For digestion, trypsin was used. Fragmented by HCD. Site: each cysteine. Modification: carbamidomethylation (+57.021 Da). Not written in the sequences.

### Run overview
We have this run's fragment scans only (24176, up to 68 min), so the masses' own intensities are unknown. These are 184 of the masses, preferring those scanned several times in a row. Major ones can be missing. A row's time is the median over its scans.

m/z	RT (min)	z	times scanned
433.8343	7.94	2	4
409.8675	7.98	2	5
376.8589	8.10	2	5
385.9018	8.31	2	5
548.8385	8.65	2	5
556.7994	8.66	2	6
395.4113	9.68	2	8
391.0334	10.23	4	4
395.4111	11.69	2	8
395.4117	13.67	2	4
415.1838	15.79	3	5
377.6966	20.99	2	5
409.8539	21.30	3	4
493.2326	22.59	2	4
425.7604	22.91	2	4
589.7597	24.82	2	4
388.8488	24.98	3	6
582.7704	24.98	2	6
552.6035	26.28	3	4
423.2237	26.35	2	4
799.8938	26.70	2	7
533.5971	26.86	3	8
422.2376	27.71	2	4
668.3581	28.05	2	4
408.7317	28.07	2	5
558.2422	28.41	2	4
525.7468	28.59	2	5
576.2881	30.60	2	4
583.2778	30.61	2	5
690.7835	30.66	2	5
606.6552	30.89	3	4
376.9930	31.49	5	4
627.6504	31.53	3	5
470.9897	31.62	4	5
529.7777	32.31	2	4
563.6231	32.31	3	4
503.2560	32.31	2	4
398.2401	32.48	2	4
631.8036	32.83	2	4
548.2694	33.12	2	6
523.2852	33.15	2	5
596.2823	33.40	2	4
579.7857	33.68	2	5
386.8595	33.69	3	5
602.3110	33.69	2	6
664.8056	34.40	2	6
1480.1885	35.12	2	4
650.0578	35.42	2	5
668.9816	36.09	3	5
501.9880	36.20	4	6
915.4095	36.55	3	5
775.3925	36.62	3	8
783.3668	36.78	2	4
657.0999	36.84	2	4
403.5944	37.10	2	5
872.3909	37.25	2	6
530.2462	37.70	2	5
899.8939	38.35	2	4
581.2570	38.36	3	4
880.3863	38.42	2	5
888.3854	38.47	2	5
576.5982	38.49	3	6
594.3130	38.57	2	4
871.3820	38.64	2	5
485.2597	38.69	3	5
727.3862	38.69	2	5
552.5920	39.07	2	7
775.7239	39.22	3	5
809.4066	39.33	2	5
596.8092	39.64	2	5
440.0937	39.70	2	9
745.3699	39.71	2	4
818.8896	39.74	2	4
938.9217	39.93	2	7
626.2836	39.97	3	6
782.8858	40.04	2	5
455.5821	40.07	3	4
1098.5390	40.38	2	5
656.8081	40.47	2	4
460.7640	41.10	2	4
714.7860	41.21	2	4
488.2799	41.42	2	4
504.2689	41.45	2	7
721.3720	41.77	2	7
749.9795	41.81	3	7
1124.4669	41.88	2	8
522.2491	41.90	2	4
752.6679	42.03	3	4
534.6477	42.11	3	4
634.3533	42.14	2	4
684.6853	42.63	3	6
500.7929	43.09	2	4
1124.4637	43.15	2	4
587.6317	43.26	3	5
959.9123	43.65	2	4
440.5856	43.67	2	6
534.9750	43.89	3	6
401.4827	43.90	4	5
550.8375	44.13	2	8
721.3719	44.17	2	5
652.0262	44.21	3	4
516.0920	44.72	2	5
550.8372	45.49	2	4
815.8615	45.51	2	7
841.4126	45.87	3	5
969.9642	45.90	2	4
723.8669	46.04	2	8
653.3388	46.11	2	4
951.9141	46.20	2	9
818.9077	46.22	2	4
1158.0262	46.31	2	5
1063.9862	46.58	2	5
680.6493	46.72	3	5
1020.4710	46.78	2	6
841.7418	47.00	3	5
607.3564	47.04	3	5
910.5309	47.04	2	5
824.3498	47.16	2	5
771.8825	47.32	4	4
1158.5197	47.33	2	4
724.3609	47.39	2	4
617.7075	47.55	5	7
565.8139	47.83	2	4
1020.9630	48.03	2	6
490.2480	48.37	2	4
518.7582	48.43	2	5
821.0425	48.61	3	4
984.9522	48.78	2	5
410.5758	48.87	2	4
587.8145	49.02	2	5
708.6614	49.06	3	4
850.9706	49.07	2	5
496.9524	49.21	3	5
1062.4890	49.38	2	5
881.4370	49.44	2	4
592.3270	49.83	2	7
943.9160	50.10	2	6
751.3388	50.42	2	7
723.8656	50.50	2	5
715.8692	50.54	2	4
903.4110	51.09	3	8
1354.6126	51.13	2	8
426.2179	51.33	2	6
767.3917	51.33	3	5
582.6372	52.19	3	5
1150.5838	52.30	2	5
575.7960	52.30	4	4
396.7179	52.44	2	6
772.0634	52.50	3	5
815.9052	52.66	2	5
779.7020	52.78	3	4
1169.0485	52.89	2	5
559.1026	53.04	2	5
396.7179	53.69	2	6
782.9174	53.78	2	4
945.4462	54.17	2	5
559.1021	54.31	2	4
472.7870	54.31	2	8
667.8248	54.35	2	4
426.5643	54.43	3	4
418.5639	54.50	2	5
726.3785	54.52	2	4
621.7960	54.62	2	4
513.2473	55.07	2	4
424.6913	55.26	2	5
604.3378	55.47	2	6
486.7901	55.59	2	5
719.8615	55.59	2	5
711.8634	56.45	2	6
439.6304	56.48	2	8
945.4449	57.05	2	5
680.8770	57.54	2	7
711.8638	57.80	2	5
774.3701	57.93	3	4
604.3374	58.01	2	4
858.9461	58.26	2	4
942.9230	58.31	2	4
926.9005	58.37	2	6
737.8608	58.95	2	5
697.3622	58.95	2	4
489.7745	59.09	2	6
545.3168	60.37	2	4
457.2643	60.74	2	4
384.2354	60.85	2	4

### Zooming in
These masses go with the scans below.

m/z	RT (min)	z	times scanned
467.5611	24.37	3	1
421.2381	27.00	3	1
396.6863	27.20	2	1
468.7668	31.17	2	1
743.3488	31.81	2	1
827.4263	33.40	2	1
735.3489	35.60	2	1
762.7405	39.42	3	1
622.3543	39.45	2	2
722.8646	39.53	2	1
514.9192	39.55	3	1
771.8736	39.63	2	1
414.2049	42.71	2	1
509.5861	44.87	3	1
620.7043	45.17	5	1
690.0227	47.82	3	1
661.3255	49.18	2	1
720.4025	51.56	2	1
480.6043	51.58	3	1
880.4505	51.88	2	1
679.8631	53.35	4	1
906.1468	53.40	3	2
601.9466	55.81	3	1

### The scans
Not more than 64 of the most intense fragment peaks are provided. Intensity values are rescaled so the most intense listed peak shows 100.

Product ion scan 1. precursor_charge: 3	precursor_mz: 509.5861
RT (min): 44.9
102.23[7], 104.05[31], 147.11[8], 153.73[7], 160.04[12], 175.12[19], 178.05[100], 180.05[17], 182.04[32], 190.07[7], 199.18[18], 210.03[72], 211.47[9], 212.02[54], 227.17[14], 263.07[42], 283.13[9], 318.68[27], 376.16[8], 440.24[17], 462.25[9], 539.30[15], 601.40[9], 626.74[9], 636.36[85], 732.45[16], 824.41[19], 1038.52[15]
Explained peaks: y1 +R (175.12), y3 +QH (440.24), y4 +V (539.30), y5 +P (636.36), y5^2 (318.68), y7 +GM (824.41), y8^2 +V (462.25), y9 +D (1038.52), b2 +DM[Oxidation] (263.07), b3 +L (376.16), int(LI-CO) (199.18), int(LI) (227.17), Imm-M (104.05)
Best candidate: DM[Oxidation]LIDVGMPVQHR (confidence 0.99)

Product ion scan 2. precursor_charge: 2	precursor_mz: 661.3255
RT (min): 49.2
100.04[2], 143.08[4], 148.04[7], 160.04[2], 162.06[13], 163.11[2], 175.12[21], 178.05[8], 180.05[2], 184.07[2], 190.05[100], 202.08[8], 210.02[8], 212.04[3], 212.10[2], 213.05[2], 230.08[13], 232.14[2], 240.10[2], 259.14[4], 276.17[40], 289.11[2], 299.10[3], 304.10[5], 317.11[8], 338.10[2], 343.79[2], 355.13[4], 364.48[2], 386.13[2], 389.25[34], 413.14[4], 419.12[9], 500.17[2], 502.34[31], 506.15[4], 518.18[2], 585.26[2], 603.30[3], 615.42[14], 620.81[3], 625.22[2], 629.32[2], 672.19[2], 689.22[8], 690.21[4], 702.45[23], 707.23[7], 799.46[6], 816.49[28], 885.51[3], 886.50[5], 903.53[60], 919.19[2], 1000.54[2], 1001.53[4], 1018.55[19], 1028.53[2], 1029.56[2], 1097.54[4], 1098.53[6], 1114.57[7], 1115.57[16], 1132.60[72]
Explained peaks: y1 +R (175.12), y2 +T (276.17), y3 +I (389.25), y4 +L (502.34), y5 +L (615.42), y6 +S (702.45), y7 +N (816.49), y8 +S (903.53), y9 +D (1018.55), y10 +N (1132.60), b1 +[Acetyl]-M[Oxidation] (190.05), b2 +N (304.10), b3 +D (419.12), b4 +S (506.15), b6 +NS (707.23), y2-NH3 (259.14), y7-NH3 (799.46), y8-H2O (885.51), y8-NH3 (886.50), y9-H2O (1000.54), y9-NH3 (1001.53), y10-NH3 (1115.57), b2-CH4SO (240.10), b3-CH4SO (355.13), b6-H2O (689.22), b6-NH3 (690.21), a1 (162.06), parent-CH4SO^2 (629.32), int(SN-H2O) (184.07), int(SN) (202.08), int(ND) (230.08), int(SNS) (289.11), int(NDS-H2O) (299.10), int(NDS) (317.11)
Best candidate: [Acetyl]-M[Oxidation]NDSNSLLITR (confidence 0.99)

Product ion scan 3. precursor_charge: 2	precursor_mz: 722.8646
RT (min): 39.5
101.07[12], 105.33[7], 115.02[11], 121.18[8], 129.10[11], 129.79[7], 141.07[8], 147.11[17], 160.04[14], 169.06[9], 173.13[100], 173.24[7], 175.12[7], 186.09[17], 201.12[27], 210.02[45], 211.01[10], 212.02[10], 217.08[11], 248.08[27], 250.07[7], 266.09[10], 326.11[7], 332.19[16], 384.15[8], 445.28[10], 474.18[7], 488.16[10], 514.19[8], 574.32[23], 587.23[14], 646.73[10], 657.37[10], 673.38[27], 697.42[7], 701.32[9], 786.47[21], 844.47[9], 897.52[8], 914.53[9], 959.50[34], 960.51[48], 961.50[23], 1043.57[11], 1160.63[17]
Explained peaks: y1 +K (147.11), y3 +NA (332.19), y4 +L (445.28), y5 +E (574.32), y6 +V (673.38), y7 +I (786.47), y8 +Q (914.53), y9 +E (1043.57), b2 +AN (186.09), y1-H2O (129.10), y2-NH3 (201.12), b2-NH3 (169.06), b4-H2O (384.15), int(SEEQ) (474.18), Imm-Q (101.07)
Best candidate: ANSEEQIVELNAK (confidence 0.99)

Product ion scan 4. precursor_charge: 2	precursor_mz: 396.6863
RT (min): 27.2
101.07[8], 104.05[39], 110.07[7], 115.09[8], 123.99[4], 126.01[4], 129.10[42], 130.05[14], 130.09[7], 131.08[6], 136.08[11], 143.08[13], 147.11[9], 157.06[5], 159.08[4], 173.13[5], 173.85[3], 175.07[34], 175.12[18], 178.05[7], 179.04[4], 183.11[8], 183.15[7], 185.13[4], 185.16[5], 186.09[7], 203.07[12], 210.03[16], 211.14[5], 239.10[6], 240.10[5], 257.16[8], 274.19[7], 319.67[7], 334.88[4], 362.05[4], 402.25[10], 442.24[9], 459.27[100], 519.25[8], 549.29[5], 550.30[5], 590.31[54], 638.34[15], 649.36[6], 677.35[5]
Explained peaks: y1 +R (175.12), y2 +V (274.19), y3 +Q (402.25), y4 +G (459.27), y5 +M (590.31), b2 +DS (203.07), y2-NH3 (257.16), y4-NH3 (442.24), a2 (175.07), int(GQ) (186.09), Imm-Q (101.07), Imm-M (104.05)
Best candidate: DSMGQVR (confidence 0.99)

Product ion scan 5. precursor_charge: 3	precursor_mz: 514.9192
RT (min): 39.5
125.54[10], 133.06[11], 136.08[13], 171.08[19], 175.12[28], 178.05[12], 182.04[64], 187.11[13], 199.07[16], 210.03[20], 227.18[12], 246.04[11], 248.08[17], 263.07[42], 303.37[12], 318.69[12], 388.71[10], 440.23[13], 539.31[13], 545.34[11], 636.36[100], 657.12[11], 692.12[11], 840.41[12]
Against scan 1, this peptide measures about 16.00 Da heavier. Shared peaks include that scan's b2, y1, y3, y4, y5 and y5^2. Moved by the same mass: scan 1's y7 to 840.41.
Explained peaks: y1 +R (175.12), y3 +QH (440.23), y4 +V (539.31), y5 +P (636.36), y5^2 (318.69), y7 +GM[Oxidation] (840.41), b2 +DM[Oxidation] (263.07), b2-CH4SO (199.07), int(LI) (227.18)
Best candidate: DM[Oxidation]LIDVGM[Oxidation]PVQHR (confidence 0.99)

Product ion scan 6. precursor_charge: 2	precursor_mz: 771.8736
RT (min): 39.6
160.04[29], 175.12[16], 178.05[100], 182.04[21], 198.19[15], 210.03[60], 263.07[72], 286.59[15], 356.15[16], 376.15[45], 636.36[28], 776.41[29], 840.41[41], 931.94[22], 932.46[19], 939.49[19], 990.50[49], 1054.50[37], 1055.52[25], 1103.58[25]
Same neutral mass as scan 5, at another charge and at about the same time. The peaks in common include scan 5's b2, y1, y5 and y7.
Explained peaks: y1 +R (175.12), y5 (636.36), y7 +GM[Oxidation] (840.41), y8 +V (939.49), y9 +D (1054.50), b2 +DM[Oxidation] (263.07), b3 +L (376.15)
Best candidate: DM[Oxidation]LIDVGM[Oxidation]PVQHR (confidence 0.99)

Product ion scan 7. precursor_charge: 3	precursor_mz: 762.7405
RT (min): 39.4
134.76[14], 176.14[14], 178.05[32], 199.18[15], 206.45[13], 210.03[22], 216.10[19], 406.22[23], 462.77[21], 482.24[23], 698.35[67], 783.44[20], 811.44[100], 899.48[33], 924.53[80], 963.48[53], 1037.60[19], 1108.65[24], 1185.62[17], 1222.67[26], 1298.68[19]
Explained peaks: y8 (963.48), y8^2 (482.24), b6 (698.35), b7 +I (811.44), b7^2 (406.22), b8 +L (924.53), b8^2 (462.77), b9 +I (1037.60), b10 +A (1108.65), y8-CH4SO (899.48), a7 (783.44), int(NT) (216.10)
Best candidate: RIENANILIANTPM[Oxidation]DTDKIK (confidence 0.90)

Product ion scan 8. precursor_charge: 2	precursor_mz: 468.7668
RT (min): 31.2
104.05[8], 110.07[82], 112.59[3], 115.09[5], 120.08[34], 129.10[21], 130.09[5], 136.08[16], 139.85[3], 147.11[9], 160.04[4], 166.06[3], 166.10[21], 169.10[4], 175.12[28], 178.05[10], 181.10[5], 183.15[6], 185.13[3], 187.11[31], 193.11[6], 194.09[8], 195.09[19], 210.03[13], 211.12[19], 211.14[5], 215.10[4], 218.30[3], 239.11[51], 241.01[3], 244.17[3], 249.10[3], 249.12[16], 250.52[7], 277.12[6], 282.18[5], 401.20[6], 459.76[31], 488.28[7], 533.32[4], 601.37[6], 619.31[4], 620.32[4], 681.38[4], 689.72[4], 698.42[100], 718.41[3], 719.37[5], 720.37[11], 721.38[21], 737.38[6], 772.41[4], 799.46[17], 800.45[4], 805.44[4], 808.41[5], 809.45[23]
Explained peaks: y1 +R (175.12), y4 +ALE (488.28), y5 +L (601.37), y6 +P (698.42), y7 +T (799.46), b2 +HT (239.11), a2 (211.12), parent-H2O^2 (459.76), int(PL-CO) (183.15), int(LA) (185.13), int(PL) (211.14), int(PLA) (282.18), Imm-H (110.07)
Best candidate: HTPLALER (confidence 0.98)

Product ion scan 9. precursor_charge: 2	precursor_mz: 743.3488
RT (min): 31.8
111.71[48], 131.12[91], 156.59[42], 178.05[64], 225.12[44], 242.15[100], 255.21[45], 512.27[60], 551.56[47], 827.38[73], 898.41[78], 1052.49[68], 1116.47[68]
Explained peaks: y4 (512.27), y7 +AED (827.38), y8 +A (898.41), y10 +AM[Oxidation] (1116.47), b2 +LQ (242.15), y10-CH4SO (1052.49), b2-NH3 (225.12)
Best candidate: LQQAM[Oxidation]AAEDYTTK (confidence 0.90)

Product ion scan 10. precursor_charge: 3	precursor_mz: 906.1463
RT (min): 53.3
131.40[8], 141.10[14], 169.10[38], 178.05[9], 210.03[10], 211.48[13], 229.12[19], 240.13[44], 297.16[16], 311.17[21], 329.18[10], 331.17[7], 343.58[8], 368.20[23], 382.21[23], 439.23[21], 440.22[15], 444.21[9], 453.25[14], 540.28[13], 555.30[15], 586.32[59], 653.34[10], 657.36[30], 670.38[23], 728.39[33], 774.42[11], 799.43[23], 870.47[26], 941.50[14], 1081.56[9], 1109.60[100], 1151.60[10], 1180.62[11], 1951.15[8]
Explained peaks: y6 (586.32), y7 +A (657.36), y7^2 (329.18), y8 +A (728.39), y9 +A (799.43), y10 +A (870.47), y11 +A (941.50), y13 +PA (1109.60), y13^2 (555.30), y14 +A (1180.62), y19^2 (774.42), b2 +DL (229.12), b6 (670.38), b6-NH3 (653.34), b12-NH3 (1081.56), b13-H2O (1151.60), int(AP-CO) (141.10), int(AP) (169.10), int(AAP) (240.13), int(GAAP) (297.16), int(AAPA) (311.17), int(PAAGA) (368.20), int(PAAAA) (382.21), int(PAAGAA) (439.23), int(PAAEA) (440.22), int(PAAAAA) (453.25)
Best candidate: DLITNIGSGVGAAPAAGAAPAAAAAAPAAEAK (confidence 0.90)

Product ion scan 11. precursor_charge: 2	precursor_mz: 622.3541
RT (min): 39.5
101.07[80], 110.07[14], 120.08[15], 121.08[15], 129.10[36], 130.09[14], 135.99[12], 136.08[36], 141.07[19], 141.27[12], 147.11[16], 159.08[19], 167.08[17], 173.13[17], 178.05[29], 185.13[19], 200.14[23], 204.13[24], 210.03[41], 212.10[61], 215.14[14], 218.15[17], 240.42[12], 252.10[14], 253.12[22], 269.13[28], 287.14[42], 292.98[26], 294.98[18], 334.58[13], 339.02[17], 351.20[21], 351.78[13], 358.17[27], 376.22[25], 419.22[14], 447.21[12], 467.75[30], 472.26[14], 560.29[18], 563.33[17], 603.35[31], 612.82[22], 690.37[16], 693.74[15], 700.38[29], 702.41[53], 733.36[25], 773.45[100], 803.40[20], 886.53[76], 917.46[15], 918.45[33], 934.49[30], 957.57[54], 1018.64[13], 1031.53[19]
Explained peaks: y1 +K (147.11), y2 +A (218.15), y4 +SA (376.22), y6 +NI (603.35), y7 +V (702.41), y8 +A (773.45), y9 +L (886.53), y10 +A (957.57), b2 +AS (159.08), b3 +Q (287.14), b4 +A (358.17), y1-H2O (129.10), y1-NH3 (130.09), y2-H2O (200.14), b2-H2O (141.07), b3-H2O (269.13), Imm-Q (101.07)
Best candidate: ASQALAVNISAAK (confidence 0.99)

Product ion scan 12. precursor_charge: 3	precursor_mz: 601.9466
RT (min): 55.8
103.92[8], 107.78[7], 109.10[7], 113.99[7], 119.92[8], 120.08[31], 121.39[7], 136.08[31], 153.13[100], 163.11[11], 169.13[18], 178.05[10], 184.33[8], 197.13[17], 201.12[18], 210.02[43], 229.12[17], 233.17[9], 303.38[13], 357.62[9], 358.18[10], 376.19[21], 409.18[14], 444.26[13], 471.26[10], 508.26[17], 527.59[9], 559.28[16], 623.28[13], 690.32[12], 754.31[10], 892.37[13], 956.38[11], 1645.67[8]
Explained peaks: y3 +SM[Oxidation]R (409.18), y4 +V (508.26), y5 +D (623.28), y6 +M (754.31), y8 +SD (956.38), b2 +EV (229.12), b3 +F (376.19), y4-CH4SO (444.26), y5-CH4SO (559.28), y6-CH4SO (690.32), b3-H2O (358.18), b4-H2O (471.26), a2 (201.12), Imm-F (120.08), Imm-Y (136.08)
Best candidate: EVFIPVYSDMDVSM[Oxidation]R (confidence 0.99)

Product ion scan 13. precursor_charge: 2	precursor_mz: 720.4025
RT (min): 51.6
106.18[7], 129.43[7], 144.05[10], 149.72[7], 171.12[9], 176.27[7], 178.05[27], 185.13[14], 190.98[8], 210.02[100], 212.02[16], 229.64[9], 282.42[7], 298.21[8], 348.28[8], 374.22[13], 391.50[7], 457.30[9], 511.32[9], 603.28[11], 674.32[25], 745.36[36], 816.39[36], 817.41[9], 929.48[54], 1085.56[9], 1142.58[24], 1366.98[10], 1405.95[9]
Explained peaks: y4 (374.22), y7 +GGD (603.28), y8 +A (674.32), y9 +A (745.36), y10 +A (816.39), y11 +L (929.48), y13 +GV (1085.56), y14 +G (1142.58), b2 +AL (185.13), b3 +L (298.21), b6 +GGV (511.32)
Best candidate: ALLGGVLAAAGGDAGAR (confidence 0.99)

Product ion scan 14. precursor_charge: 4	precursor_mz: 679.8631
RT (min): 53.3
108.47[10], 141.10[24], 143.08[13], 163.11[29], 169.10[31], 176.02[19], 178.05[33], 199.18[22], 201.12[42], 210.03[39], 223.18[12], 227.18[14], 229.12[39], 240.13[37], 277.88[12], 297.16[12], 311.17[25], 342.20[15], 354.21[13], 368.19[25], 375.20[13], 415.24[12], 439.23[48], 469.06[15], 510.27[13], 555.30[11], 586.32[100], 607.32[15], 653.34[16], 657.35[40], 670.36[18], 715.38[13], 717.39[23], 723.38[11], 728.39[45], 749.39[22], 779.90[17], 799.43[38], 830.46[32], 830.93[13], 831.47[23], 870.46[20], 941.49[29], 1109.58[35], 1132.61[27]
Same neutral mass as scan 10, at another charge and at about the same time. Recurring here: that scan's y6, y7, y8, y9, y10, y11, y13 and y13^2.
Explained peaks: y6 (586.32), y7 +A (657.35), y8 +A (728.39), y9 +A (799.43), y10 +A (870.46), y11 +A (941.49), y13 +PA (1109.58), y13^2 (555.30), b2 +DL (229.12), b3 +I (342.20), b6 +TNI (670.36), b6-NH3 (653.34), a2 (201.12), int(AAP) (240.13), int(PAAGA) (368.19), int(PAAGAA) (439.23)
Best candidate: DLITNIGSGVGAAPAAGAAPAAAAAAPAAEAK (confidence 0.90)

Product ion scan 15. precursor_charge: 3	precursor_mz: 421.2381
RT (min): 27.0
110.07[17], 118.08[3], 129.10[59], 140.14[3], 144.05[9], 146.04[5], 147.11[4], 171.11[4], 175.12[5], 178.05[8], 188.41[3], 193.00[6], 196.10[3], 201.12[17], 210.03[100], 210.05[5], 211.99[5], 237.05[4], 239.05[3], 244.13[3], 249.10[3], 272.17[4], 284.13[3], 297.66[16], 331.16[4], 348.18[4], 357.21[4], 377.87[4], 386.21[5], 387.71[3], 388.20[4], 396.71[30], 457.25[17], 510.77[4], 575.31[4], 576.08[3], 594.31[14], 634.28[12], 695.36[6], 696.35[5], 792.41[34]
Explained peaks: y1 +R (175.12), y2 +P (272.17), y3 +N (386.21), y4 +A (457.25), y5 +H (594.31), y5^2 (297.66), y6 +T (695.36), y6^2 (348.18), y7 +P (792.41), y7^2 (396.71), y9^2 +DI (510.77), b3 +LKD (357.21), y7-H2O^2 (387.71), y7-NH3^2 (388.20), Imm-H (110.07)
Best candidate: LKDIPTHANPR (confidence 0.99)

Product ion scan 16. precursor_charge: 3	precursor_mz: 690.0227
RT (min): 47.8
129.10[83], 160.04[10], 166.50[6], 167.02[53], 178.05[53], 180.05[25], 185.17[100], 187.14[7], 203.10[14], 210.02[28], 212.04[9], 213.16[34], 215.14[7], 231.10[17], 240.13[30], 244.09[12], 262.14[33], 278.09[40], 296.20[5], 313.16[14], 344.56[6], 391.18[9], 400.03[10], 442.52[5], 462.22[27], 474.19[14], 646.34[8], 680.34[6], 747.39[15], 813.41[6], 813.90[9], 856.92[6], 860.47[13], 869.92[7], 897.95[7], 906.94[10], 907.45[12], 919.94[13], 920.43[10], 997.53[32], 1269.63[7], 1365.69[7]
Explained peaks: y2 +KD (262.14), y3 +E (391.18), y4 +A (462.22), y6 +AI (646.34), y7 +T (747.39), y8 +L (860.47), y9 +H (997.53), y14^2 (813.41), b2 +VL (213.16), y16-NH3^2 (919.94), b3-H2O (296.20), a2 (185.17)
Best candidate: VLTEN[Deamidated]EIDRHLTAIAEKD (confidence 0.90)

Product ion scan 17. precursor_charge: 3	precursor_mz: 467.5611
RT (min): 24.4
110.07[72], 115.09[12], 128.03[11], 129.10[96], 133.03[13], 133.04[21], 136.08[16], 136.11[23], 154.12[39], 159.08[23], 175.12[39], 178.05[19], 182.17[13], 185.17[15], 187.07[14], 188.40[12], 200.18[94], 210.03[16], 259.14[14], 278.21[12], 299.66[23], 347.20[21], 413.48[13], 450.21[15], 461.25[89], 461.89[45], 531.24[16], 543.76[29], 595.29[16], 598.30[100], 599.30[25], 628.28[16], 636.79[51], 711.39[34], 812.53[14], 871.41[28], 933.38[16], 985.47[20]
Explained peaks: y1 +R (175.12), y3 +AT (347.20), y4 +N (461.25), y5 +H (598.30), y5^2 (299.66), y6 +L (711.39), y7 +C (871.41), y8 +N (985.47), y9^2 +T (543.76), y11^2 +GE (636.79), y2-NH3 (259.14), y11-NH3^2 (628.28), parent-NH3^3 (461.89), int(GE-CO) (159.08), int(GE) (187.07), Imm-H (110.07), Imm-C(cam) (133.04)
Best candidate: KGETNCLHNATR (confidence 0.99)

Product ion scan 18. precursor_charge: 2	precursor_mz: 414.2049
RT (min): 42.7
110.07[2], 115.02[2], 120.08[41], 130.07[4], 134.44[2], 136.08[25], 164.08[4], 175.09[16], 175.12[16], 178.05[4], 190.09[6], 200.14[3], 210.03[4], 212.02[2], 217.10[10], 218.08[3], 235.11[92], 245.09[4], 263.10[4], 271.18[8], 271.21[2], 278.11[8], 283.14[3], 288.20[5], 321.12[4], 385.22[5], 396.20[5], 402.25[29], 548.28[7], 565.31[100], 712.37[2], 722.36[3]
Explained peaks: nothing assigned
Best candidate: unidentified

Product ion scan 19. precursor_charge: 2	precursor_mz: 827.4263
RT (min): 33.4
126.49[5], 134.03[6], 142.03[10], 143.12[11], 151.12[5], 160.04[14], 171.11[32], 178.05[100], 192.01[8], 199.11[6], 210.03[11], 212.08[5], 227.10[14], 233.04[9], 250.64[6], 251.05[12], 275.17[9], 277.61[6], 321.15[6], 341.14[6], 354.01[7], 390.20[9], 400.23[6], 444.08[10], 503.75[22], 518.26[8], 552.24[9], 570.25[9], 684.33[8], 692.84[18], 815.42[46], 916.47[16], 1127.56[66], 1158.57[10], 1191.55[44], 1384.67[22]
Explained peaks: y2 +QK (275.17), y3 +D (390.20), y4 +Q (518.26), y7 +PTV (815.42), y8 +T (916.47), y10 +NQ (1158.57), y12 +PE (1384.67), y12^2 (692.84), b2 +AV (171.11), a2 (143.12), int(PEN) (341.14), int(PENQT) (570.25)
Best candidate: AVVPENQTPTVQDQK (confidence 0.99)

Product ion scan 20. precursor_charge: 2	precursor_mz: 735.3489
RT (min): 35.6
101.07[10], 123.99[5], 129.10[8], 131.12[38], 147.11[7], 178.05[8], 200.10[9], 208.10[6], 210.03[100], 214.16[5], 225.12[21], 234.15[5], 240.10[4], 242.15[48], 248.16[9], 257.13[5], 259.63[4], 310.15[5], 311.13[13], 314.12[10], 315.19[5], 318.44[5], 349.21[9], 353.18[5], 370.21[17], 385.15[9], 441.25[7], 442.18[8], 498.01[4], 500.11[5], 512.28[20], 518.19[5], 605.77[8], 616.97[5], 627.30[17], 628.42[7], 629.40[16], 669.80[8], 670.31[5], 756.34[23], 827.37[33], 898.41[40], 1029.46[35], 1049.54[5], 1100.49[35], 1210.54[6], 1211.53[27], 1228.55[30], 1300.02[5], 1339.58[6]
Compared with scan 9, this peptide measures about 16.00 Da lighter. Recurring here: that scan's b2, y4, y7 and y8. Shifted by that mass: scan 9's y10 to 1100.49.
Explained peaks: y1 +K (147.11), y2 +T (248.16), y3 +T (349.21), y4 +Y (512.28), y5 +D (627.30), y6 +E (756.34), y7 +A (827.37), y8 +A (898.41), y9 +M (1029.46), y10 +A (1100.49), y11 +Q (1228.55), b2 +LQ (242.15), b3 +Q (370.21), b4 +A (441.25), y1-H2O (129.10), y11-H2O (1210.54), y11-NH3 (1211.53), y11-H2O^2 (605.77), y12-NH3 (1339.58), y12-H2O^2 (669.80), b2-NH3 (225.12), b3-NH3 (353.18), a2 (214.16), int(QA) (200.10), int(QQ) (257.13), Imm-Q (101.07)
Best candidate: LQQAMAAEDYTTK (confidence 0.99)

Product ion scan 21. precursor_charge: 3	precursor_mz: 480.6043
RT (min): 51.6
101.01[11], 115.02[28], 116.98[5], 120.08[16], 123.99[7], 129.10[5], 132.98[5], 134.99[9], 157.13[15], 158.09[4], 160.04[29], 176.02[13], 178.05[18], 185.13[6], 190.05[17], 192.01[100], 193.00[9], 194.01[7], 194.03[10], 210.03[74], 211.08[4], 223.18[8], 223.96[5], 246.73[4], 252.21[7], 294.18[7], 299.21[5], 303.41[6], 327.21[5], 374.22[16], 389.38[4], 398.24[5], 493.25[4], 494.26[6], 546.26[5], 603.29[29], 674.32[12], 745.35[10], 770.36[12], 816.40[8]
The same neutral mass as scan 13, at another charge and at about the same time. Recurring here: scan 13's b2, y4, y7, y8, y9 and y10.
Explained peaks: y4 (374.22), y6 +GD (546.26), y7 +G (603.29), y8 +A (674.32), y9 +A (745.35), y10 +A (816.40), b2 +AL (185.13), y1-NH3 (158.09), a2 (157.13)
Best candidate: ALLGGVLAAAGGDAGAR (confidence 0.90)

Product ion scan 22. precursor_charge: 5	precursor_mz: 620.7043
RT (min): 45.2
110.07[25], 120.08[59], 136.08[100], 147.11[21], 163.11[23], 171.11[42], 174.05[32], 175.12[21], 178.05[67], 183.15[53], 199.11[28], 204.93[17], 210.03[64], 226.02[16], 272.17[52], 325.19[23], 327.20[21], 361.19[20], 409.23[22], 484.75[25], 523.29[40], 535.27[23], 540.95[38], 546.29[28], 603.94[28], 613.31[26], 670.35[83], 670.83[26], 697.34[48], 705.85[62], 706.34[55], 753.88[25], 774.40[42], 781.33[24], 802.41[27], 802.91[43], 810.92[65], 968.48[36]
Explained peaks: nothing assigned
Best candidate: none found

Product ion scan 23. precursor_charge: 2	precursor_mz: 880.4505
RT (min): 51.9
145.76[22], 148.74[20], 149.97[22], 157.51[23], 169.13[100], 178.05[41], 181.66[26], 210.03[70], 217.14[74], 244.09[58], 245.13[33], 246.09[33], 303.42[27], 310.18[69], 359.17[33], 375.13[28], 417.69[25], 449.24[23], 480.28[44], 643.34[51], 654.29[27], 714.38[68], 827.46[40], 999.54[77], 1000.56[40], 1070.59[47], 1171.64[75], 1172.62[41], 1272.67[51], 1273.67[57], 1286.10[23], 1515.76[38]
Explained peaks: y2 +YK (310.18), y4 +GI (480.28), y5 +Y (643.34), y6 +A (714.38), y7 +L (827.46), y9 +TA (999.54), y10 +A (1070.59), y11 +T (1171.64), y12 +T (1272.67), y14 +NE (1515.76), b2 +LM (245.13), b3 +N (359.17), a2 (217.14), int(NE) (244.09), int(MN) (246.09), int(MNE) (375.13), y12 13C (1273.67)
Best candidate: LMNETTATALAYGIYK (confidence 0.99)

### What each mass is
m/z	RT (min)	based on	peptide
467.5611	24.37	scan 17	KGETNCLHNATR
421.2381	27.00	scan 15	LKDIPTHANPR
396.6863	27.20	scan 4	DSMGQVR
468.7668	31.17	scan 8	HTPLALER
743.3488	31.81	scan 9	LQQAM[Oxidation]AAEDYTTK
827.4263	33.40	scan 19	AVVPENQTPTVQDQK
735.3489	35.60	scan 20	LQQAMAAEDYTTK
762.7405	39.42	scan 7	RIENANILIANTPM[Oxidation]DTDKIK
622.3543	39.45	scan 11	ASQALAVNISAAK
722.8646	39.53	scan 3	ANSEEQIVELNAK
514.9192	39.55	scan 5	DM[Oxidation]LIDVGM[Oxidation]PVQHR
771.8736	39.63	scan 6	DM[Oxidation]LIDVGM[Oxidation]PVQHR
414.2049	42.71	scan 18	unknown
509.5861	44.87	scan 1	DM[Oxidation]LIDVGMPVQHR
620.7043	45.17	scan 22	unknown
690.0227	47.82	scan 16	VLTEN[Deamidated]EIDRHLTAIAEKD
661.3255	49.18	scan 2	[Acetyl]-M[Oxidation]NDSNSLLITR
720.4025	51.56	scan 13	ALLGGVLAAAGGDAGAR
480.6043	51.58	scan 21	ALLGGVLAAAGGDAGAR
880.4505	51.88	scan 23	LMNETTATALAYGIYK
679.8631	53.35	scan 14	DLITNIGSGVGAAPAAGAAPAAAAAAPAAEAK
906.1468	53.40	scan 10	DLITNIGSGVGAAPAAGAAPAAAAAAPAAEAK
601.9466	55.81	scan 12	EVFIPVYSDMDVSM[Oxidation]R